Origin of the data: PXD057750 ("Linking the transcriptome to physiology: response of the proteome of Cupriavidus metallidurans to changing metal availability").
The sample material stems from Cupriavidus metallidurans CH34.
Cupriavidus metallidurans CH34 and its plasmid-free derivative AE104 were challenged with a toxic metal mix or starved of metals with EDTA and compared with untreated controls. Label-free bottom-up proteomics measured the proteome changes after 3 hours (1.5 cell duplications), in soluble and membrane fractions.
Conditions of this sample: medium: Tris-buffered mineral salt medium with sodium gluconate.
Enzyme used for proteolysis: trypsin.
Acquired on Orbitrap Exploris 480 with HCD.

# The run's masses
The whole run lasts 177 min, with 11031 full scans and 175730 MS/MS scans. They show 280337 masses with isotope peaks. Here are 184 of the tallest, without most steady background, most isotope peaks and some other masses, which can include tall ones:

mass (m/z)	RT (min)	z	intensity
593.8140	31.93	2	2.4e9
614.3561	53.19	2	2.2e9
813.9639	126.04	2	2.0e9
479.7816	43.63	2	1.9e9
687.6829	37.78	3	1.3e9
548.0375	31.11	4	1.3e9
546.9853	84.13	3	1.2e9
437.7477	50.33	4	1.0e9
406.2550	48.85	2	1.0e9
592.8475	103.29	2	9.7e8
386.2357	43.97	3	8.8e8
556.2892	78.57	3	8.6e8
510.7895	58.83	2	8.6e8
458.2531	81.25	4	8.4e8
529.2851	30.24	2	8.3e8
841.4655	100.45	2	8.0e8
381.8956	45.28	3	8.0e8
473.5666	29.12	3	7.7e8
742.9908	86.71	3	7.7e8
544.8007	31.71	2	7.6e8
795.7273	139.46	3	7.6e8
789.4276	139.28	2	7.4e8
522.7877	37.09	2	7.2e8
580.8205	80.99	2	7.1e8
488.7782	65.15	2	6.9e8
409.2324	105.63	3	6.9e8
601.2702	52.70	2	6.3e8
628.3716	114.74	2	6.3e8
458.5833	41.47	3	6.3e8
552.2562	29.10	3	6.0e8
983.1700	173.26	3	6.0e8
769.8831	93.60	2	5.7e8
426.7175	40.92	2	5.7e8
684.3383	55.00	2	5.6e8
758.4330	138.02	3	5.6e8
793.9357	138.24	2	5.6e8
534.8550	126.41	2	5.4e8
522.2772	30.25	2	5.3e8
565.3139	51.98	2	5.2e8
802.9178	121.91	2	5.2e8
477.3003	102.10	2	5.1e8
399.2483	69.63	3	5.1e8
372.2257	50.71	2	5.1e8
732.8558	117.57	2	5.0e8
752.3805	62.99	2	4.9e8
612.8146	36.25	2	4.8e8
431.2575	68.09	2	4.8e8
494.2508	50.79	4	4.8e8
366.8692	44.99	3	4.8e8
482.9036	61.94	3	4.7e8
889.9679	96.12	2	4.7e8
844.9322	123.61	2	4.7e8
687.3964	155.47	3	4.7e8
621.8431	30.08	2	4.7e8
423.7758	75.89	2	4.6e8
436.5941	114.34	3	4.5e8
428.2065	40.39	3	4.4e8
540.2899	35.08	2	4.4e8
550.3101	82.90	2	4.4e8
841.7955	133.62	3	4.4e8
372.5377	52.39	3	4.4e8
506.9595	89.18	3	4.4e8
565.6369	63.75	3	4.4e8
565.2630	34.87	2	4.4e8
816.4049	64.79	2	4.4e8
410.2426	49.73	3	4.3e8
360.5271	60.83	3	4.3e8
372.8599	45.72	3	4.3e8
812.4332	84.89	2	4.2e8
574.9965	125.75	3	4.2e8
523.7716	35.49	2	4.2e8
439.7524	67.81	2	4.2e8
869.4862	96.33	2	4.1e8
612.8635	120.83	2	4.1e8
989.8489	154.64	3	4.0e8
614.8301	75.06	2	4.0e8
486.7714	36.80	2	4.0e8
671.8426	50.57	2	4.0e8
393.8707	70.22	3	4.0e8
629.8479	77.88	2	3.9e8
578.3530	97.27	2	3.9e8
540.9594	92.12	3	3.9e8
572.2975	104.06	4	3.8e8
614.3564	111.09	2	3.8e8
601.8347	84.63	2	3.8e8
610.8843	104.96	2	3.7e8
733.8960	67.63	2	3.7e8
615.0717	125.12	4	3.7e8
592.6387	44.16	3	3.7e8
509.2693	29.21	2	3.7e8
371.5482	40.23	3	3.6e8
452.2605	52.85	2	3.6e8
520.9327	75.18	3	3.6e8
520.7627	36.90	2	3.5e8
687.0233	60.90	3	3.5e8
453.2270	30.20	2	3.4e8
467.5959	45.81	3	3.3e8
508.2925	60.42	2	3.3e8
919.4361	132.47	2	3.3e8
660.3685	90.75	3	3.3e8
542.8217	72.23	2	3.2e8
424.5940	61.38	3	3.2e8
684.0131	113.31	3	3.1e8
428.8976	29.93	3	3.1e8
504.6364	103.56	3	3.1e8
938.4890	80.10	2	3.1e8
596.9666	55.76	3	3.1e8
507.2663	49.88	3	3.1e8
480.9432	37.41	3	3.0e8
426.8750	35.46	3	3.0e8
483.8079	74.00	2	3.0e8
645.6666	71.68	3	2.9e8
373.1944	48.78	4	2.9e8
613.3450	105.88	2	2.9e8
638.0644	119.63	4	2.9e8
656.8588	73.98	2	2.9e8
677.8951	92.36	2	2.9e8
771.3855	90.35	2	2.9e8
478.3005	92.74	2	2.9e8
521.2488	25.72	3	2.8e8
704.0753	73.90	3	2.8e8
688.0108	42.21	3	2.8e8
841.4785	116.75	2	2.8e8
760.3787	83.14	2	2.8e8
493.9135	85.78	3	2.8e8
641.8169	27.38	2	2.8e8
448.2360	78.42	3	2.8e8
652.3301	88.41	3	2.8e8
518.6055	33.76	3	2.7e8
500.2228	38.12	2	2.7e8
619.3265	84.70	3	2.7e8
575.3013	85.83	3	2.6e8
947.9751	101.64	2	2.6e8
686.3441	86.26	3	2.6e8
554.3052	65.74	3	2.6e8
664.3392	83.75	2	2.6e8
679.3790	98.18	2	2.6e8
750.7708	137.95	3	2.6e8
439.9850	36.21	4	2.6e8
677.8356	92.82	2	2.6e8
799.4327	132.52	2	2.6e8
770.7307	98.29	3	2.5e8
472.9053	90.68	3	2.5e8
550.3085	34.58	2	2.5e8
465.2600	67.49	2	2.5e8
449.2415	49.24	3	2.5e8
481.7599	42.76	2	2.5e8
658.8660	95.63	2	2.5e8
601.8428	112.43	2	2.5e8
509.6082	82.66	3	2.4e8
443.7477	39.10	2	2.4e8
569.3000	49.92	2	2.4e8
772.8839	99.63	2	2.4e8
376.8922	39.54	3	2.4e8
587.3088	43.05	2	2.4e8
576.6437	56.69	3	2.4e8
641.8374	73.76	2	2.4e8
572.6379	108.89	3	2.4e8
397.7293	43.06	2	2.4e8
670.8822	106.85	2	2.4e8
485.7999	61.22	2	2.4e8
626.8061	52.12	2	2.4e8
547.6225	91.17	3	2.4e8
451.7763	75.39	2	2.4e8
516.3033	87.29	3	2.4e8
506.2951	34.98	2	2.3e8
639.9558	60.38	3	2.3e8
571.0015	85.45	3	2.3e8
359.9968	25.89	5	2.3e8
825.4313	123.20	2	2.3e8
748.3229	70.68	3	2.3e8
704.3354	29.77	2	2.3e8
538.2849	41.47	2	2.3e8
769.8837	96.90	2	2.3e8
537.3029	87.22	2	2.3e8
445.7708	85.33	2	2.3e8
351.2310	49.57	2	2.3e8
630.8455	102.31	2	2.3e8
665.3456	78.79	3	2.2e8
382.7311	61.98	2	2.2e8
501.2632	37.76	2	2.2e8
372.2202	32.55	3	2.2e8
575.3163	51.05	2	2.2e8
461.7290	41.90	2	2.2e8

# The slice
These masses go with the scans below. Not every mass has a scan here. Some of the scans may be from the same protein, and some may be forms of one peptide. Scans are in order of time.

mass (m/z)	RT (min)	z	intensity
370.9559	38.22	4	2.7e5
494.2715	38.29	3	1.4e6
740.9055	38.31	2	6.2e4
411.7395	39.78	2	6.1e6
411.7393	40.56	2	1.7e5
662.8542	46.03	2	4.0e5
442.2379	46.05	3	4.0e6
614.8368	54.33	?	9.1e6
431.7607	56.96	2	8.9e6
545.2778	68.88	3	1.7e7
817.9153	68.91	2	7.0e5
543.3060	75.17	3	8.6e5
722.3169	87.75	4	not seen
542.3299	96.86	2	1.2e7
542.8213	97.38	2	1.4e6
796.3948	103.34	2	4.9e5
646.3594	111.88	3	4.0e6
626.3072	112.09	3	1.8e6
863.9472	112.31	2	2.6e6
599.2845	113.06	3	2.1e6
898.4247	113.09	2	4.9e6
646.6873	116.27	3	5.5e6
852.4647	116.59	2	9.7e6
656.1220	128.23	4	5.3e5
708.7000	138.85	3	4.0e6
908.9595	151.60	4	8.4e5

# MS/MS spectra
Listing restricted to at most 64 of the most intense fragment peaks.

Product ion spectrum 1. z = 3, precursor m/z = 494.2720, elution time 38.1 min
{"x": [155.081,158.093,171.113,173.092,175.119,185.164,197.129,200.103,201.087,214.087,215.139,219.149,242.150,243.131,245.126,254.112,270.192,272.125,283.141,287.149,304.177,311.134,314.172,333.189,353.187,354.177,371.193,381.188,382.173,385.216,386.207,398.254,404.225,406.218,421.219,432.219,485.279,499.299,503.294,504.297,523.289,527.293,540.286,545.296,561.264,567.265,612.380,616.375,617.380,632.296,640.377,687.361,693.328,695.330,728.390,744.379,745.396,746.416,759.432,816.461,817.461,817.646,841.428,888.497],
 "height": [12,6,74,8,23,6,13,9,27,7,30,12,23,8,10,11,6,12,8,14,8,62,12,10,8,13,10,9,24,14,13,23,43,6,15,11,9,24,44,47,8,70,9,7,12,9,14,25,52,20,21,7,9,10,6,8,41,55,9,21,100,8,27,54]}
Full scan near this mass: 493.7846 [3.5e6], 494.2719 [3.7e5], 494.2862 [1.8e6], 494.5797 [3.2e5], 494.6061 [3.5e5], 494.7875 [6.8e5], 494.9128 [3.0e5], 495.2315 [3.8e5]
Leading candidate: RLQELPGFHQQK, 99%
Source protein: Uncharacterized protein (Rmet_0431, Q1LRA9)
Matched peaks: 270.192: b2; 386.207: y3-NH3; 398.254: b3; 421.219: y7 2+; 499.299: a4; 527.293: b4; 540.286: y4; 612.380: a5; 640.377: b5; 687.361: y5; 744.379: y6; 841.428: y7
Probably co-isolated: VAAELVAASR [z=2] - 171.113: b2; 175.119: y1; 242.150: b3; 333.189: y3; 371.193: b4; 404.225: y4; 503.294: y5; 616.375: y6; 816.461: y8

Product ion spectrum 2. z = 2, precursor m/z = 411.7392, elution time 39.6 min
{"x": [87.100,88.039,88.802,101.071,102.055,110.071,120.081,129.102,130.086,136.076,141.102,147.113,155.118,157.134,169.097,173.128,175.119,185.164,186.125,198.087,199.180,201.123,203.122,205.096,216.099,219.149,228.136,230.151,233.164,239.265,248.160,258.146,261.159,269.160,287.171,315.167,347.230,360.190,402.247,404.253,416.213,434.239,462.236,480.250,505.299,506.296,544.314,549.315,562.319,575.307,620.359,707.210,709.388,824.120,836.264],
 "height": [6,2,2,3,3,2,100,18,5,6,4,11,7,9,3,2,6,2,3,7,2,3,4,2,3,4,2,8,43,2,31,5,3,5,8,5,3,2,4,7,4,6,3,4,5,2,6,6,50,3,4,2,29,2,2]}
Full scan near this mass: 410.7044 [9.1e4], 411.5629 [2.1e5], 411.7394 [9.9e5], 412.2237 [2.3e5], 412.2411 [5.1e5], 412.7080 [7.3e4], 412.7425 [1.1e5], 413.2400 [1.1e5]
Leading candidate: LFGTGVTK, 99%
Source protein: Uncharacterized protein (Rmet_0431, Q1LRA9)
Matched peaks: 120.081: immonium F; 129.102: y1-H2O; 130.086: y1-NH3; 147.113: y1; 173.128: internal-VT-CO; 198.087: internal-GTG-H2O; 201.123: internal-VT; 205.096: internal-FG; 216.099: internal-GTG; 230.151: y2-H2O; 233.164: a2; 248.160: y2; 258.146: internal-TGV; 261.159: b2; 315.167: internal-GTGV; 347.230: y3; 404.253: y4; 505.299: y5; 544.314: y6-H2O; 562.319: y6; 709.388: y7

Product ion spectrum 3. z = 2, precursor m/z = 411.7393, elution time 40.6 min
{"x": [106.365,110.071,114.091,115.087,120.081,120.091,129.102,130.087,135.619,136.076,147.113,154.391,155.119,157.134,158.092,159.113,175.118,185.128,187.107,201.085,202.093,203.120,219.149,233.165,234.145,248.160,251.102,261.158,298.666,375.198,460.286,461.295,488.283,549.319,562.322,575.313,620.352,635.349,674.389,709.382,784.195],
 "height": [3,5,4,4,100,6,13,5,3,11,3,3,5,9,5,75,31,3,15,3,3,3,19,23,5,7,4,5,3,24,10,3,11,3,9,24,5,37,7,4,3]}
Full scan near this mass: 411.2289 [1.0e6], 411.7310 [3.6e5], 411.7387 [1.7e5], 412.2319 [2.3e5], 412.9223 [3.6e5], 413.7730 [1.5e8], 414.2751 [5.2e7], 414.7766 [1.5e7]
The same precursor as scan 2. Recurring here: scan 2's b2, y1, y2, y6 and y7.
Leading candidate: LFGTGVTK, 95%
Source protein: Uncharacterized protein (Rmet_0431, Q1LRA9)
Matched peaks: 120.081: immonium F; 129.102: y1-H2O; 130.087: y1-NH3; 147.113: y1; 233.165: a2; 248.160: y2; 261.158: b2; 562.322: y6; 575.313: b6; 709.382: y7

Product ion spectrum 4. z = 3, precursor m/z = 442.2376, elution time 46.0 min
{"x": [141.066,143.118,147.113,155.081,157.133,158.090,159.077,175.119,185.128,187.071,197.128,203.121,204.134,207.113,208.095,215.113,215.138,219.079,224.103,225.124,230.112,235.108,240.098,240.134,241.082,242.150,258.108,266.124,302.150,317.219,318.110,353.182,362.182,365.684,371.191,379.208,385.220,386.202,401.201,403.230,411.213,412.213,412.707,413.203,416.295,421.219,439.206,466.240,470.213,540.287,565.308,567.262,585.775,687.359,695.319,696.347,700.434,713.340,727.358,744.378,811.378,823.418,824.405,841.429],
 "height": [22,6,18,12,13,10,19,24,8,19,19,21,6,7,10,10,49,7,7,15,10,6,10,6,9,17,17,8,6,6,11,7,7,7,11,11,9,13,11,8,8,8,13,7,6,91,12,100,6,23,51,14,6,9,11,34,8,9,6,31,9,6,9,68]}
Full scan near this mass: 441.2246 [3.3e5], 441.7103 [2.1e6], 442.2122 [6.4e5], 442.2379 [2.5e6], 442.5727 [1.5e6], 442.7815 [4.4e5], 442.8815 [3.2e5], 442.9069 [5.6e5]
Compared with scan 1, this peptide measures about 156.10 Da lighter. Recurring here: scan 1's y4, y5, y6, y7 and y7 2+. Moved by the same mass: that scan's b3 to 242.150 (b2 here), b4 to 371.191 (b3 here).
Leading candidate: LQELPGFHQQK, 99%
Source protein: Uncharacterized protein (Rmet_0431, Q1LRA9)
Matched peaks: 147.113: y1; 225.124: b2-NH3; 242.150: b2; 302.150: internal-PGF; 353.182: b3-H2O; 371.191: b3; 385.220: y3-H2O; 386.202: y3-NH3; 403.230: y3; 412.707: y7-NH3 2+; 421.219: y7 2+; 439.206: internal-PGFH; 470.213: internal-GFHQ; 540.287: y4; 687.359: y5; 727.358: y6-NH3; 744.378: y6; 824.405: y7-NH3; 841.429: y7
Probably co-isolated: ADMVSFGR [z=2] - 175.119: y1; 187.071: b2; 318.110: b3; 379.208: y3; 466.240: y4; 565.308: y5; 696.347: y6; 811.378: y7

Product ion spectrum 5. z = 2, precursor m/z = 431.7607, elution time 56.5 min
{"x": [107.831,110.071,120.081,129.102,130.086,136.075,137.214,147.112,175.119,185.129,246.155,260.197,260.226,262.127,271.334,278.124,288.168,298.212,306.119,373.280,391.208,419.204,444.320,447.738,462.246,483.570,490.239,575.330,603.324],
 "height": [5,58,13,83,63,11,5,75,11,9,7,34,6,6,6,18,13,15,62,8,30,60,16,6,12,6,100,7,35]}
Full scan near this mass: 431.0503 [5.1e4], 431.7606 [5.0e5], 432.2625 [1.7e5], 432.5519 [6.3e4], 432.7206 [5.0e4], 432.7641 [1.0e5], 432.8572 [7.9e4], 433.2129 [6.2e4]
Leading candidate: (pyro)-QGHLAILK, 99%
Source protein: Dihydroxy-acid dehydratase (ilvD, Q1LJJ9)
Matched peaks: 110.071: immonium H; 129.102: y1-H2O; 130.086: y1-NH3; 147.112: y1; 185.129: internal-LA; 260.197: y2; 278.124: a3; 298.212: internal-LAI; 306.119: b3; 373.280: y3; 391.208: a4; 419.204: b4; 444.320: y4; 462.246: a5; 490.239: b5; 575.330: a6; 603.324: b6

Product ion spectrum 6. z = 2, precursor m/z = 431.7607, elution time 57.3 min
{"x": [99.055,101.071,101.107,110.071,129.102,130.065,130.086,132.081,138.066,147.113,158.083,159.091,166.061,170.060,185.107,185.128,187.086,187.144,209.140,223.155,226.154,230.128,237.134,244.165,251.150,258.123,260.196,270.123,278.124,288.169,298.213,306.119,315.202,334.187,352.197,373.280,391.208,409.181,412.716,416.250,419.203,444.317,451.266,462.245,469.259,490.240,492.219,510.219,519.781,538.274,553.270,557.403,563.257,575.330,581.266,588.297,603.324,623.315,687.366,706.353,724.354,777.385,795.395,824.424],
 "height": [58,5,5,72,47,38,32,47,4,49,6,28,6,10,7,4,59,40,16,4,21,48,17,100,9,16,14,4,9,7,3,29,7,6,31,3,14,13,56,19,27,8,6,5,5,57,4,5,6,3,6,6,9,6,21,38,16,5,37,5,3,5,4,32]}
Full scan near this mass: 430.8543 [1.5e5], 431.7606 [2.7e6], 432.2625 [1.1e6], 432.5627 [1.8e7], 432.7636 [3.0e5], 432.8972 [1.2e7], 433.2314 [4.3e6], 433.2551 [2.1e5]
Same precursor as scan 5. Shared peaks include that scan's b3, b4, b5, b6, y1, y2, y3 and y4.
Leading candidate: (pyro)-QGHLAILK, 99%
Source protein: Dihydroxy-acid dehydratase (ilvD, Q1LJJ9)
Matched peaks: 101.071: immonium Q; 101.107: immonium K; 110.071: immonium H; 129.102: y1-H2O; 130.086: y1-NH3; 147.113: y1; 260.196: y2; 278.124: a3; 298.213: internal-LAI; 306.119: b3; 373.280: y3; 391.208: a4; 419.203: b4; 444.317: y4; 462.245: a5; 490.240: b5; 557.403: y5; 575.330: a6; 603.324: b6
Probably co-isolated: AWTIHVGDTAPK [z=3] - 244.165: y2; 258.123: b2; 315.202: y3; 416.250: y4; 588.297: y6; 687.366: y7; 824.424: y8

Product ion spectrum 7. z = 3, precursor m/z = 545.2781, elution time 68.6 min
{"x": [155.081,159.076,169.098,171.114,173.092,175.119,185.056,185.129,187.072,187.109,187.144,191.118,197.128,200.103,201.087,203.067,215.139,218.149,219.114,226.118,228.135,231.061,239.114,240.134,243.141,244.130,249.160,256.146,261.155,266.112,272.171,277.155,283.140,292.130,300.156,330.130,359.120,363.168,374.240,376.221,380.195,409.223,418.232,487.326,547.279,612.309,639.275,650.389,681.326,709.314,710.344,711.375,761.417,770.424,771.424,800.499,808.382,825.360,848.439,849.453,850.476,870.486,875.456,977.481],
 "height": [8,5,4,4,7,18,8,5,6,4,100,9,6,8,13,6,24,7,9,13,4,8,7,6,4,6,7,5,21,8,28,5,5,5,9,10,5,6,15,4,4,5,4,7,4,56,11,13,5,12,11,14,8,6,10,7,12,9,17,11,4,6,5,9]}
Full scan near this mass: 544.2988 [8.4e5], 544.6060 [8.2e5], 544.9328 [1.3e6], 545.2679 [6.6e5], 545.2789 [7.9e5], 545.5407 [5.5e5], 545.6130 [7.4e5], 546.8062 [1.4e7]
Leading candidate: TLAEELEHVPNEPR, 99%
Source protein: Dihydroxy-acid dehydratase (ilvD, Q1LJJ9)
Matched peaks: 173.092: internal-AE-CO; 175.119: y1; 185.129: internal-LA; 187.144: a2; 197.128: b2-H2O; 201.087: internal-AE; 215.139: b2; 272.171: y2; 330.130: internal-AEE; 380.195: internal-LEH; 612.309: y5; 710.344: y12 2+; 711.375: y6; 848.439: y7; 977.481: y8
Probably co-isolated: DDQQGPAAAQYIINK [z=3] - 231.061: b2; 261.155: y2; 359.120: b3; 374.240: y3; 487.326: y4; 650.389: y5

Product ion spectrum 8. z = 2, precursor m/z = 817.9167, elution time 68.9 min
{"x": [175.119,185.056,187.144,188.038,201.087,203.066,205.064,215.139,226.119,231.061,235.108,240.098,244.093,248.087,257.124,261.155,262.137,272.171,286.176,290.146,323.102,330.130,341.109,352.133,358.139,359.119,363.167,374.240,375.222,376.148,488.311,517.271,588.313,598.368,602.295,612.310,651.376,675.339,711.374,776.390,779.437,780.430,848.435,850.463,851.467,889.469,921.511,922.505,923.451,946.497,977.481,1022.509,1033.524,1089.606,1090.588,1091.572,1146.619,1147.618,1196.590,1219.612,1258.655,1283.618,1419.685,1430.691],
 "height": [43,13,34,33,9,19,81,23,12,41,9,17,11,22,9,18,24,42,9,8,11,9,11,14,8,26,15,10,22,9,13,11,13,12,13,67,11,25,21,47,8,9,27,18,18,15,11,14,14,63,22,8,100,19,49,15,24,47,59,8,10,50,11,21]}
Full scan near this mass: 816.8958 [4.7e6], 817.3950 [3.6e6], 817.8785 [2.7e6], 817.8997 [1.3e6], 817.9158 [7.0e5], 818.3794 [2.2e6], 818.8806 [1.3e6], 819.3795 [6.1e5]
Leading candidate: TLAEELEHVPNEPR picked at isotope +1, 99%
Source protein: Dihydroxy-acid dehydratase (ilvD, Q1LJJ9)
Matched peaks: 175.119: y1; 187.144: a2; 215.139: b2; 272.171: y2; 286.176: b3; 330.130: internal-AEE; 612.310: y5; 711.374: y6; 848.435: y7; 923.451: b8; 977.481: y8; 1022.509: b9; 1219.612: y10; 1419.685: y12

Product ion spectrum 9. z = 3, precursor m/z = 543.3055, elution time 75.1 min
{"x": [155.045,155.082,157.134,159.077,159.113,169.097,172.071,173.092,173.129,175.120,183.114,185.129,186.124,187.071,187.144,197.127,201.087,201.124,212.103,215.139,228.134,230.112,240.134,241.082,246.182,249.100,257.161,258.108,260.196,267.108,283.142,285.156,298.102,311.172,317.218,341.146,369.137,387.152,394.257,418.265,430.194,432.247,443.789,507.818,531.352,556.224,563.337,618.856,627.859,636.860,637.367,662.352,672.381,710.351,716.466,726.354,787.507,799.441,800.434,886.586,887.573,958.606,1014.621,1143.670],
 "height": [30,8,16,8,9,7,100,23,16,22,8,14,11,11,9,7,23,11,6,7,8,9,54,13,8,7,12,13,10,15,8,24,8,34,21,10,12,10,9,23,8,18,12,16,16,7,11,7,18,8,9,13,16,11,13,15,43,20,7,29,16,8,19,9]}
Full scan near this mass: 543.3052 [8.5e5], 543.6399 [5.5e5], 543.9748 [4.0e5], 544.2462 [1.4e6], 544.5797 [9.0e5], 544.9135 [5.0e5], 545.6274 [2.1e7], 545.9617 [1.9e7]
Leading candidate: GNLAEEGAVAK(cam)ITGLK, 90%
Source protein: Dihydroxy-acid dehydratase (ilvD, Q1LJJ9)
Matched peaks: 155.045: b2-NH3; 157.134: internal-LA-CO; 159.077: internal-TG; 159.113: y3 2+; 172.071: b2; 173.092: internal-AE-CO; 185.129: internal-LA; 187.071: internal-EG; 187.144: internal-IT-CO; 197.127: internal-IT-H2O; 201.087: internal-AE; 201.124: y4-NH3 2+; 215.139: internal-IT; 228.134: internal-NL; 257.161: a3; 258.108: internal-EGA; 260.196: y2; 285.156: b3; 317.218: y3; 387.152: internal-AEEG; 394.257: y7 2+; 418.265: y4; 443.789: y8 2+; 507.818: y10 2+; 531.352: y5; 563.337: y11-H2O 2+; 627.859: y12-H2O 2+; 636.860: y12 2+; 637.367: y12 2+ isotope; 672.381: y13 2+; 716.466: y6; 787.507: y7; 1014.621: y10; 1143.670: y11

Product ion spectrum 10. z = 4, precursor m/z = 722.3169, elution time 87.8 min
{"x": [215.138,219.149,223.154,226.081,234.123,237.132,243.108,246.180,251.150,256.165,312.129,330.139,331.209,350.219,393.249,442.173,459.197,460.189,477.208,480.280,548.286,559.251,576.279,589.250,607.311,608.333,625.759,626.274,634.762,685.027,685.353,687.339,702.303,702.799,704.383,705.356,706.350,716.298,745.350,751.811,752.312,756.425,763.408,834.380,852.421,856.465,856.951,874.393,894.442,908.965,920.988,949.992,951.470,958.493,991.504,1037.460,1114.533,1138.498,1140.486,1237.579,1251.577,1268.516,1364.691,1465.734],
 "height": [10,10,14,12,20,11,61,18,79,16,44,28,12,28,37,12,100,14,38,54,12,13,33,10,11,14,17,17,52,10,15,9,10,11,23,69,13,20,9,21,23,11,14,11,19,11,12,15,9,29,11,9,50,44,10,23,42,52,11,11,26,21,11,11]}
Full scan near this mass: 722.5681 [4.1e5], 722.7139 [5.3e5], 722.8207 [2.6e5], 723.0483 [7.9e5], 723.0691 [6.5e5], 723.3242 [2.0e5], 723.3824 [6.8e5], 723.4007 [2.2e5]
Leading candidate: no reliable match
Several fragments fit a peptide of similar m/z: IHVLTHTLHYGMGVFEGVR [z=3] - 251.150: b2; 331.209: y3; 350.219: b3; 763.408: y7; 951.470: y9; 1114.533: y10; 1465.734: y13

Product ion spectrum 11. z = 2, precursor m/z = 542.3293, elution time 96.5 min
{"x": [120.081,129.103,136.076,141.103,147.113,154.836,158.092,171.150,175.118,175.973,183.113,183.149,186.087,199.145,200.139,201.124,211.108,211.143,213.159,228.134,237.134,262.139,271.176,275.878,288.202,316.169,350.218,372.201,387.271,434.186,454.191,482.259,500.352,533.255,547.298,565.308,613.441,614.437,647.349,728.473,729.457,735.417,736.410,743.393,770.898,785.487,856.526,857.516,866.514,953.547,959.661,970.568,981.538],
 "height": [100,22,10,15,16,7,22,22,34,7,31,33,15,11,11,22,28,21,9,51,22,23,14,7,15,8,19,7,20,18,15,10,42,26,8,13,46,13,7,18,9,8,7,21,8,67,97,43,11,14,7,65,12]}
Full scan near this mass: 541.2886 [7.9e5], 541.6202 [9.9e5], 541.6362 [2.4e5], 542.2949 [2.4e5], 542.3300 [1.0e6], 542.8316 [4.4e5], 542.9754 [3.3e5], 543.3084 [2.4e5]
Leading candidate: INAGDILVLR, 99%
Source protein: Dihydroxy-acid dehydratase (ilvD, Q1LJJ9)
Matched peaks: 158.092: y1-NH3; 175.118: y1; 186.087: internal-NA; 200.139: a2; 211.108: b2-NH3; 213.159: internal-LV; 228.134: b2; 271.176: a3; 288.202: y2; 387.271: y3; 454.191: b5-NH3; 500.352: y4; 613.441: y5; 728.473: y6; 785.487: y7; 856.526: y8; 953.547: y9-NH3; 970.568: y9
Probably co-isolated: VHLQSIGFPIVGDDK [z=3] - 147.113: y1; 237.134: b2; 262.139: y2; 350.218: b3; 434.186: y4; 533.255: y5; 565.308: b5; 735.417: b7; 743.393: y7

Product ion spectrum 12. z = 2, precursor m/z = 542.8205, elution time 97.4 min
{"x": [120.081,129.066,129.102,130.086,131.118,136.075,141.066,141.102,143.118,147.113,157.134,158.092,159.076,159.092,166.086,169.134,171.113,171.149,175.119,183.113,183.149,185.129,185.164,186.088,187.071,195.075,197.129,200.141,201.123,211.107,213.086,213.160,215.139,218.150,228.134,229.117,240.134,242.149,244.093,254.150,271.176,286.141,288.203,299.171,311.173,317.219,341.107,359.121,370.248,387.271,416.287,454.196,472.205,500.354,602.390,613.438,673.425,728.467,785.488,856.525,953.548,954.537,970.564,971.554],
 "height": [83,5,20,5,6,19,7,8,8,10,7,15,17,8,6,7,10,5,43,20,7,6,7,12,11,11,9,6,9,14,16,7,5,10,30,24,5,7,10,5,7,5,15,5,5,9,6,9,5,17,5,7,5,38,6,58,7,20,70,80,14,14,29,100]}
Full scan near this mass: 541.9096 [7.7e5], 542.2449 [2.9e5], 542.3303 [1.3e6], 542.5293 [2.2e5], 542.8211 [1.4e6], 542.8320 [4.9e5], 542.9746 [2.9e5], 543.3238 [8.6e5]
Compared with scan 11, this peptide measures about 0.98 Da heavier. Recurring here: that scan's y1, y2, y3, y4, y5, y6, y7 and y8. Shifted by that mass: that scan's b2 to 229.117, y9 to 971.554.
Leading candidate: IN(deam)AGDILVLR, 95%
Source protein: Dihydroxy-acid dehydratase (ilvD, Q1LJJ9)
Matched peaks: 129.066: internal-AG; 158.092: y1-NH3; 159.076: internal-N(deam)A-CO; 175.119: y1; 185.164: internal-LV-CO; 187.071: internal-N(deam)A; 201.123: a2; 211.107: b2-H2O; 213.160: internal-LV; 229.117: b2; 244.093: internal-N(deam)AG; 271.176: y2-NH3; 286.141: internal-GDI; 288.203: y2; 359.121: internal-N(deam)AGD; 370.248: y3-NH3; 387.271: y3; 454.196: b5-H2O; 472.205: b5; 500.354: y4; 613.438: y5; 728.467: y6; 785.488: y7; 856.525: y8; 953.548: y9-H2O; 971.554: y9

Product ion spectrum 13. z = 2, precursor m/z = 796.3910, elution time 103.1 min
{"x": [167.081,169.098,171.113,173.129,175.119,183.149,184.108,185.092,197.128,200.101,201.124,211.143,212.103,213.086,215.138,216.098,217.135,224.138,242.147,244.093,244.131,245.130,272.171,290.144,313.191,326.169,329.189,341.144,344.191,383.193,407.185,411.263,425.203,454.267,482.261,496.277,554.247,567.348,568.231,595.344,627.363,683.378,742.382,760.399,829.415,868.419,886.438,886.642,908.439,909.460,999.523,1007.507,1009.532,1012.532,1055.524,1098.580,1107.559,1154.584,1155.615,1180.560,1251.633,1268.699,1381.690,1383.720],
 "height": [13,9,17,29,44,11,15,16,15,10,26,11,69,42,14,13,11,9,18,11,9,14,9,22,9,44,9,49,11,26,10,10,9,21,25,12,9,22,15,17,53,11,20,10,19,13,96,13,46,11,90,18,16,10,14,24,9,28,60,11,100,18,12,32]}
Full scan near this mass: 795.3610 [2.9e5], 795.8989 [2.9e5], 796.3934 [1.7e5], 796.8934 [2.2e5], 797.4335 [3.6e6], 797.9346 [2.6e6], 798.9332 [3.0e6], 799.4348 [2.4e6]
Leading candidate: PNEPFVINIYDDR, 99%
Source protein: Uncharacterized protein (Rmet_0431, Q1LRA9)
Matched peaks: 175.119: y1; 184.108: a2; 212.103: b2; 290.144: y2; 341.144: b3; 568.231: y4; 908.439: y7; 1007.507: y8; 1154.584: y9; 1251.633: y10

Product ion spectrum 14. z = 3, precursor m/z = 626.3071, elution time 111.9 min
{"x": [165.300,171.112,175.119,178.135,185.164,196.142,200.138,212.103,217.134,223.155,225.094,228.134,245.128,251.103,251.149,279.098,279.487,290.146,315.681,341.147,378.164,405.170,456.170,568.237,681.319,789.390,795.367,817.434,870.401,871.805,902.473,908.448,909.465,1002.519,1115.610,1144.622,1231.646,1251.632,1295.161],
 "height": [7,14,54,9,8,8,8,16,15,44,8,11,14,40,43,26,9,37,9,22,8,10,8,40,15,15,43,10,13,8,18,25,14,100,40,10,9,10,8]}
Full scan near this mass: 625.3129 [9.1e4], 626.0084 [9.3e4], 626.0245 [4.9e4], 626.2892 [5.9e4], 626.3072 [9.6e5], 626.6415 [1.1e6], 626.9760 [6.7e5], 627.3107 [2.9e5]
Relative to scan 13, this peptide measures about 285.13 Da heavier. Shared peaks include scan 13's y1, y2, y4, y7 and y10.
Leading candidate: AVDPNEPFVINIYDDR, 99%
Source protein: Uncharacterized protein (Rmet_0431, Q1LRA9)
Matched peaks: 171.112: b2; 175.119: y1; 290.146: y2; 341.147: internal-PNE; 405.170: y3; 456.170: internal-DPNE; 568.237: y4; 681.319: y5; 795.367: y6; 870.401: b8; 908.448: y7; 1251.632: y10

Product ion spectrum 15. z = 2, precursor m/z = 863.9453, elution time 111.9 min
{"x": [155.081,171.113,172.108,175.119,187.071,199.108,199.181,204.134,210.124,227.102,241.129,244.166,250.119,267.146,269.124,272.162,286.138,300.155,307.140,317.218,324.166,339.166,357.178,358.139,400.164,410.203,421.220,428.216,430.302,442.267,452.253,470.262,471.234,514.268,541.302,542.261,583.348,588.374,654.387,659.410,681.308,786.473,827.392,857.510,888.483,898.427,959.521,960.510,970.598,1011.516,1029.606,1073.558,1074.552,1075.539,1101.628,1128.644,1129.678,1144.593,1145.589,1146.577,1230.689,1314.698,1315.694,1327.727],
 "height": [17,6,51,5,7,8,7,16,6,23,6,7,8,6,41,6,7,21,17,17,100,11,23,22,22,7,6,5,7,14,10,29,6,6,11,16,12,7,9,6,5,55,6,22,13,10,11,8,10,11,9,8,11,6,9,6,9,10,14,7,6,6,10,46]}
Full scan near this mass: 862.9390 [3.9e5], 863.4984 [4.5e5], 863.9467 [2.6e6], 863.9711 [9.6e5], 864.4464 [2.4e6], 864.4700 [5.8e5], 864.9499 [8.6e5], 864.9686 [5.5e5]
Leading candidate: GGPGMPEMLAPTSAIIGK, 99%
Source protein: Dihydroxy-acid dehydratase (ilvD, Q1LJJ9)
Matched peaks: 204.134: y2; 241.129: a4; 269.124: b4; 272.162: internal-SAI; 286.138: internal-PTS; 317.218: y3; 357.178: internal-APTS; 400.164: b5; 430.302: y4; 542.261: internal-PEMLA; 588.374: y6; 786.473: y8; 857.510: y9; 970.598: y10; 1101.628: y11; 1327.727: y13
Probably co-isolated: ADILGLANAGGDTINAIK [z=2] - 187.071: b2; 300.155: b3; 470.262: b5; 583.348: b6; 659.410: y6; 888.483: y9; 959.521: y10; 1073.558: y11; 1144.593: y12; 1314.698: y14

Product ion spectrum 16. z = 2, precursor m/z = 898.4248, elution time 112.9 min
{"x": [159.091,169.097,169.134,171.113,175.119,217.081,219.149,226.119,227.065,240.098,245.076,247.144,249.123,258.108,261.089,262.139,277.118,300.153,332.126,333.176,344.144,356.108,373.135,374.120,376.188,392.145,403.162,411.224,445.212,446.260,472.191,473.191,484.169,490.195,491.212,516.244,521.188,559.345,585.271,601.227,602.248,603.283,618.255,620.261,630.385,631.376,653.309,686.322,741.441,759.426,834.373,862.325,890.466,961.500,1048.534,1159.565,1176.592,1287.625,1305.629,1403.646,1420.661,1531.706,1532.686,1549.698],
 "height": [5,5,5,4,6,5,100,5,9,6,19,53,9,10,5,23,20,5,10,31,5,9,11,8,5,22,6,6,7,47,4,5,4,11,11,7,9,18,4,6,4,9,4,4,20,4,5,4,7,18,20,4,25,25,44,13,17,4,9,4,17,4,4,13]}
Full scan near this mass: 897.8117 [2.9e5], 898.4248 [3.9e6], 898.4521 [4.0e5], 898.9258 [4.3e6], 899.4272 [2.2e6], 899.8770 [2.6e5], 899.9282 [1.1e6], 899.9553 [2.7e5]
Leading candidate: VFEDEQSAMEAILADK, 99%
Source protein: Dihydroxy-acid dehydratase (ilvD, Q1LJJ9)
Matched peaks: 217.081: internal-ED-CO; 219.149: a2; 227.065: internal-ED-H2O; 240.098: internal-EQ-H2O; 245.076: internal-ED; 247.144: b2; 249.123: internal-FE-CO; 258.108: internal-EQ; 261.089: internal-ME; 262.139: y2; 277.118: internal-FE; 300.153: internal-LAD; 332.126: internal-AME; 333.176: y3; 356.108: internal-EDE-H2O; 373.135: internal-DEQ; 374.120: internal-EDE; 376.188: b3; 392.145: internal-FED; 403.162: internal-AMEA; 445.212: internal-MEAI; 446.260: y4; 491.212: b4; 521.188: internal-FEDE; 559.345: y5; 602.248: b5-H2O; 620.261: b5; 630.385: y6; 759.426: y7; 890.466: y8; 961.500: y9; 1048.534: y10; 1159.565: y11-NH3; 1176.592: y11; 1287.625: y12-H2O; 1305.629: y12; 1403.646: y13-NH3; 1420.661: y13; 1531.706: y14-H2O; 1532.686: y14-NH3; 1549.698: y14

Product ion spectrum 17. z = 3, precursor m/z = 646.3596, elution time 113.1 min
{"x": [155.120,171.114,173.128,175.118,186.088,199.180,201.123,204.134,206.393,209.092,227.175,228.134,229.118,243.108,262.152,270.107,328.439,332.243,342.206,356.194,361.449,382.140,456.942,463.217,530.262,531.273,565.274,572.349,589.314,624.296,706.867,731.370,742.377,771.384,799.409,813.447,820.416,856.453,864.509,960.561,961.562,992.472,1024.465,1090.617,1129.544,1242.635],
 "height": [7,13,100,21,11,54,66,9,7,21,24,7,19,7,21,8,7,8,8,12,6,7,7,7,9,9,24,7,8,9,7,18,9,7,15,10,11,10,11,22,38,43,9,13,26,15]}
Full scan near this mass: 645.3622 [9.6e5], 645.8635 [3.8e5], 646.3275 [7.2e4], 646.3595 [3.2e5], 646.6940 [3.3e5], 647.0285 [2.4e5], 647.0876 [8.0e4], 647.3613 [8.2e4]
Leading candidate: ILLNAGLLHGDC(cam)LTITGR, 90%
Source protein: Dihydroxy-acid dehydratase (ilvD, Q1LJJ9)
Matched peaks: 175.118: y1; 199.180: a2; 227.175: b2; 243.108: internal-NAG; 356.194: internal-LNAG; 565.274: y10 2+; 706.867: y13 2+; 742.377: y14 2+; 799.409: y15 2+; 992.472: y9; 1129.544: y10; 1242.635: y11

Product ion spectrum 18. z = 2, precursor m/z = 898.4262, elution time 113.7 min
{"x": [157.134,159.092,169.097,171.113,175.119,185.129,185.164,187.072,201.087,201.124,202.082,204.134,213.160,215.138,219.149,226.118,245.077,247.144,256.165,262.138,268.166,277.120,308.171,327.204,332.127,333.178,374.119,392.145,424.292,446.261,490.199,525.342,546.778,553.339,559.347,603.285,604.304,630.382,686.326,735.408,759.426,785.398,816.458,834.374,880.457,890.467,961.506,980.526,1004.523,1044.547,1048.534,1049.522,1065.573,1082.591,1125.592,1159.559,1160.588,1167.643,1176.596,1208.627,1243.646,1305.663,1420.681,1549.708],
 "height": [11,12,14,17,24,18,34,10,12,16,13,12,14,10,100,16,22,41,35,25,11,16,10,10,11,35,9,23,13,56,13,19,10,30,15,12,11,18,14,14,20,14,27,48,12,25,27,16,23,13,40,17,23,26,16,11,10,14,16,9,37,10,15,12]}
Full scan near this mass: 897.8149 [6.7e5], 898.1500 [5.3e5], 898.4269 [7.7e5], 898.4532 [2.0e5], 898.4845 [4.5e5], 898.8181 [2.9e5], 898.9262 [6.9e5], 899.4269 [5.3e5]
Same precursor as scan 16. Recurring here: that scan's y6, y7, y8, y9, y10, y11, y13 and y14.
Leading candidate: VFEDEQSAMEAILADK, 99%
Source protein: Dihydroxy-acid dehydratase (ilvD, Q1LJJ9)
Matched peaks: 219.149: a2; 247.144: b2; 262.138: y2; 332.127: internal-AME; 333.178: y3; 374.119: internal-EDE; 392.145: internal-FED; 446.261: y4; 559.347: y5; 630.382: y6; 759.426: y7; 890.467: y8; 961.506: y9; 1048.534: y10; 1159.559: y11-NH3; 1176.596: y11; 1420.681: y13; 1549.708: y14

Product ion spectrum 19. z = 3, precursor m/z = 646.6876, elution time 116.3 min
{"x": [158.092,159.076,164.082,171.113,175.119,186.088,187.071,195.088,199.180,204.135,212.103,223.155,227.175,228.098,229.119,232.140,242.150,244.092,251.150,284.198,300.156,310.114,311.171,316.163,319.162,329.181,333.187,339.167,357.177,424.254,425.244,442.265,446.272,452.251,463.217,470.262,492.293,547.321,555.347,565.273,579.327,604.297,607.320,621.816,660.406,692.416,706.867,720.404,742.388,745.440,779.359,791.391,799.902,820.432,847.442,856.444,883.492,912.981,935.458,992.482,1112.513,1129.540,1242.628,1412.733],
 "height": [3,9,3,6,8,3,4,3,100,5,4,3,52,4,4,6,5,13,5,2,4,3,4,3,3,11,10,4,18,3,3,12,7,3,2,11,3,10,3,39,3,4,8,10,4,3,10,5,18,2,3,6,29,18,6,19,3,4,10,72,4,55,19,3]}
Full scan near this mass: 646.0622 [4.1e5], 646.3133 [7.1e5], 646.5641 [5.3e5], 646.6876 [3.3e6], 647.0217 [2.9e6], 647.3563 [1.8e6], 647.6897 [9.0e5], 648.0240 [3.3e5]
Relative to scan 17, the neutral mass is about 0.98 Da heavier. Recurring here: scan 17's b2, y1, y9, y10, y10 2+, y11, y13 2+ and y14 2+. Moved by the same mass, divided by the ion's charge: that scan's y15 2+ to 799.902.
Leading candidate: ILLN(deam)AGLLHGDC(cam)LTITGR, 99%
Source protein: Dihydroxy-acid dehydratase (ilvD, Q1LJJ9)
Matched peaks: 158.092: y1-NH3; 159.076: internal-TG; 171.113: internal-GL; 175.119: y1; 187.071: internal-N(deam)A; 195.088: internal-HG; 199.180: a2; 223.155: internal-LH-CO; 227.175: b2; 229.119: internal-LN(deam); 232.140: y2; 242.150: internal-AGL; 244.092: internal-N(deam)AG; 251.150: internal-LH; 284.198: internal-GLL; 300.156: internal-LN(deam)A; 310.114: internal-HGD; 316.163: y3-NH3; 333.187: y3; 357.177: internal-LN(deam)AG; 446.272: y4; 547.321: y5; 565.273: y10 2+; 621.816: y11 2+; 660.406: y6; 706.867: y13 2+; 742.388: y14 2+; 791.391: y15-NH3 2+; 799.902: y15 2+; 820.432: y7; 847.442: y16-H2O 2+; 856.444: y16 2+; 912.981: y17 2+; 935.458: y8; 992.482: y9; 1112.513: y10-NH3; 1129.540: y10; 1242.628: y11; 1412.733: y13

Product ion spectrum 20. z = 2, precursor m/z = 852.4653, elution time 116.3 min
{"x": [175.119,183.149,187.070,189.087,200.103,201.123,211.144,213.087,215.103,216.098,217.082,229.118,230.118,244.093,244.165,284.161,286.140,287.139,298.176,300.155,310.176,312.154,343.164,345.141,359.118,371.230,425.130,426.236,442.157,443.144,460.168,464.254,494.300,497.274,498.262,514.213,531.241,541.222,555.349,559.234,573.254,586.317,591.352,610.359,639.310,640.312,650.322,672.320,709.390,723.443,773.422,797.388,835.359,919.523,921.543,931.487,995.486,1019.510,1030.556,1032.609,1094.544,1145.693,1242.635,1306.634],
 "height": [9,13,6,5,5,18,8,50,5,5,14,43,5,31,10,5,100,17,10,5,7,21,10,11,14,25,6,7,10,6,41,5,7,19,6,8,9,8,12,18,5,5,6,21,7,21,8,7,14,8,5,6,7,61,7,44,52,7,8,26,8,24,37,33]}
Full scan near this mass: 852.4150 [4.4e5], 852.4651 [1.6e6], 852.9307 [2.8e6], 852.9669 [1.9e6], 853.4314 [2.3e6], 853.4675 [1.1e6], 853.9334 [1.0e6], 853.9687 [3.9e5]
Leading candidate: TDQDVILPISQALYK, 99%
Source protein: Dihydroxy-acid dehydratase (ilvD, Q1LJJ9)
Matched peaks: 189.087: a2; 217.082: b2; 298.176: internal-PIS; 310.176: y2; 343.164: internal-QDV; 345.141: b3; 359.118: internal-DQD; 426.236: internal-PISQ; 442.157: b4-H2O; 443.144: b4-NH3; 460.168: b4; 494.300: y4; 497.274: internal-PISQA; 531.241: a5; 541.222: b5-H2O; 559.234: b5; 610.359: internal-PISQAL; 672.320: b6; 709.390: y6; 919.523: y8; 1032.609: y9; 1145.693: y10
Probably co-isolated: VEGLPDVPTFGEM(ox)GLK [z=2] - 229.118: b2; 286.140: b3; 464.254: y4; 650.322: y6; 797.388: y7; 995.486: y9; 1306.634: y12

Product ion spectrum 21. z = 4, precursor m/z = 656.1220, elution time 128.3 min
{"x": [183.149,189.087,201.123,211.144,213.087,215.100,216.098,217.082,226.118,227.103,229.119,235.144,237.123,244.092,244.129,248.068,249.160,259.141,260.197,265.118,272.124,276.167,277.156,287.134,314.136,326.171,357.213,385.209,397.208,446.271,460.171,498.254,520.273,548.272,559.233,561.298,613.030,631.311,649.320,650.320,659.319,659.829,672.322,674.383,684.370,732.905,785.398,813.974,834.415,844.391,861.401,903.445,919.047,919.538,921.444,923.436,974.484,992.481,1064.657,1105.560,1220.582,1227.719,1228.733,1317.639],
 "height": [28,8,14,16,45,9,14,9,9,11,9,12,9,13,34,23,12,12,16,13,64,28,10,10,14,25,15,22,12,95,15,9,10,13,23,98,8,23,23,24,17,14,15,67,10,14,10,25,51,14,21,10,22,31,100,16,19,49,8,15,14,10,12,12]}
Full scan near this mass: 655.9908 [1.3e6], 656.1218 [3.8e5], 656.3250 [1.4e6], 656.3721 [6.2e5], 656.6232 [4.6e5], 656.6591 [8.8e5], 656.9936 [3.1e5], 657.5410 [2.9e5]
Leading candidate: TDQDVILPISQALYKQGH(cam)LAILK, 25% or TDQDVILPISQALYK(cam)QGHLAILK, 5%
Source protein: Dihydroxy-acid dehydratase (ilvD, Q1LJJ9), if the peptide is right
Matched peaks, taking the likeliest candidate: 189.087: a2; 217.082: b2; 260.197: y2; 460.171: b4; 559.233: b5; 613.030: y16 3+; 672.322: b6; 785.398: b7; 813.974: y14 2+; 919.047: y16 2+; 919.538: y8-NH3; 1064.657: y9; 1227.719: y10

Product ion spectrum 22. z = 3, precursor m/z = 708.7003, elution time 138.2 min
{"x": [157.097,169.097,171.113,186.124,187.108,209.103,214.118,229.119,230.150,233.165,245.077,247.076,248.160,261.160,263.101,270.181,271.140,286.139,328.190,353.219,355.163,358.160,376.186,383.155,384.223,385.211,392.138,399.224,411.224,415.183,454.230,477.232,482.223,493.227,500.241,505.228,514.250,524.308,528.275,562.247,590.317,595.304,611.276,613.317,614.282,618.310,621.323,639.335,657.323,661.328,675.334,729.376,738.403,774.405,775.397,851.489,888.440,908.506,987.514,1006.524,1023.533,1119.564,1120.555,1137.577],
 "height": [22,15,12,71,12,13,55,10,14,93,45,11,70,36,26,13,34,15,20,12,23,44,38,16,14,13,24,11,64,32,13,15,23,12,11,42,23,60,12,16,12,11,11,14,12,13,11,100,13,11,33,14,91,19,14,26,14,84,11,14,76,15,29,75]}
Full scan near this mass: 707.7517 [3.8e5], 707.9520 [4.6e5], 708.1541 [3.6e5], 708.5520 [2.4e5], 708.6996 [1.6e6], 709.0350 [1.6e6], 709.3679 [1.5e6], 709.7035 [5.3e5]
Leading candidate: unassigned

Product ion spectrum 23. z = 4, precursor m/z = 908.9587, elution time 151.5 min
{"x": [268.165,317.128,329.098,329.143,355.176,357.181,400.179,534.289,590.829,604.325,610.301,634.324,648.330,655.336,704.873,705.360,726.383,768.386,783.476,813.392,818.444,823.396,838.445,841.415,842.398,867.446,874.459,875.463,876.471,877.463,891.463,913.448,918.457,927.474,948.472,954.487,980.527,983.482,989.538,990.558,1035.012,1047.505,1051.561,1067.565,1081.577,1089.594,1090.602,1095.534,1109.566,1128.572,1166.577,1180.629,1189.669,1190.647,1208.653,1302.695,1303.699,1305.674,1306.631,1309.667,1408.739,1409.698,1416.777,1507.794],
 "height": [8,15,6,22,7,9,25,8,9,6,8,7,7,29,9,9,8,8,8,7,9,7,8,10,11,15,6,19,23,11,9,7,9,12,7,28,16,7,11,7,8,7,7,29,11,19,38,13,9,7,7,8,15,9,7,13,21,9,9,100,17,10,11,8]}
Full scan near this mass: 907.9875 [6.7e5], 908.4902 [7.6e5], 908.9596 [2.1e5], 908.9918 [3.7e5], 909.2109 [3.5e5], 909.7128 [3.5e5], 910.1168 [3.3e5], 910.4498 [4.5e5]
Leading candidate: APWAGTAWLILAGDAASQQGC(cam)VVPMTAANHEALVR, 90%
Source protein: Uncharacterized protein (Rmet_0431, Q1LRA9)
Matched peaks: 317.128: internal-GC(cam)V; 355.176: b3; 655.336: y12 2+; 704.873: y13 2+; 823.396: b8-H2O; 838.445: y7; 918.457: y17-NH3 2+; 954.487: b9; 980.527: y9; 1067.565: b10; 1081.577: y10; 1309.667: y12; 1408.739: y13; 1507.794: y14

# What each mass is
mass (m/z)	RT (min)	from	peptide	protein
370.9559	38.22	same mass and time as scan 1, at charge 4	RLQELPGFHQQK	Uncharacterized protein (Q1LRA9)
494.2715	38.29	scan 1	RLQELPGFHQQK	Uncharacterized protein (Q1LRA9)
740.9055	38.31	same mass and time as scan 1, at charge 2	RLQELPGFHQQK	Uncharacterized protein (Q1LRA9)
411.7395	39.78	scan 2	LFGTGVTK	Uncharacterized protein (Q1LRA9)
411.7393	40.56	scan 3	LFGTGVTK	Uncharacterized protein (Q1LRA9)
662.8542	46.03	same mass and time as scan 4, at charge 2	LQELPGFHQQK	Uncharacterized protein (Q1LRA9)
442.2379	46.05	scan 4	LQELPGFHQQK	Uncharacterized protein (Q1LRA9)
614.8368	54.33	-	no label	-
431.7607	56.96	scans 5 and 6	(pyro)-QGHLAILK	ilvD
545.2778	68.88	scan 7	TLAEELEHVPNEPR	ilvD
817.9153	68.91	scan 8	TLAEELEHVPNEPR picked at isotope +1	ilvD
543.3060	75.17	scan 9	GNLAEEGAVAK(cam)ITGLK	ilvD
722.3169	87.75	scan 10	no label	-
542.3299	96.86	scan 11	INAGDILVLR	ilvD
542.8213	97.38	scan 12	IN(deam)AGDILVLR	ilvD
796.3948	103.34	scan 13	PNEPFVINIYDDR	Uncharacterized protein (Q1LRA9)
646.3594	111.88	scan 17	ILLNAGLLHGDC(cam)LTITGR	ilvD
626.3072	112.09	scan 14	AVDPNEPFVINIYDDR	Uncharacterized protein (Q1LRA9)
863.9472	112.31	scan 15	GGPGMPEMLAPTSAIIGK	ilvD
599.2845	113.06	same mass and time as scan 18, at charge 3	VFEDEQSAMEAILADK	ilvD
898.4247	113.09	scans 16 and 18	VFEDEQSAMEAILADK	ilvD
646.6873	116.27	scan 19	ILLN(deam)AGLLHGDC(cam)LTITGR	ilvD
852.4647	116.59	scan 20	TDQDVILPISQALYK	ilvD
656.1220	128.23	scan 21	TDQDVILPISQALYKQGH(cam)LAILK (only a guess)	ilvD, if the peptide is right
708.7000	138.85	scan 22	no label	-
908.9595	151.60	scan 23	APWAGTAWLILAGDAASQQGC(cam)VVPMTAANHEALVR	Uncharacterized protein (Q1LRA9)

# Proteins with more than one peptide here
- Scans 1, 2, 3, 4, 13, 14 and 23: 6 peptides of Uncharacterized protein (Rmet_0431, Q1LRA9). These scans cover residues 8-15, 21-36 and 65-111 of its 154 residues.
- Scans 5, 6, 7, 8, 9, 11, 12, 15, 16, 17, 18, 19 and 20: 8 peptides of Dihydroxy-acid dehydratase (ilvD, Q1LJJ9). These scans cover residues 330-400, 410-435 and 441-458 of its 557 residues. Scan 21 may belong here too.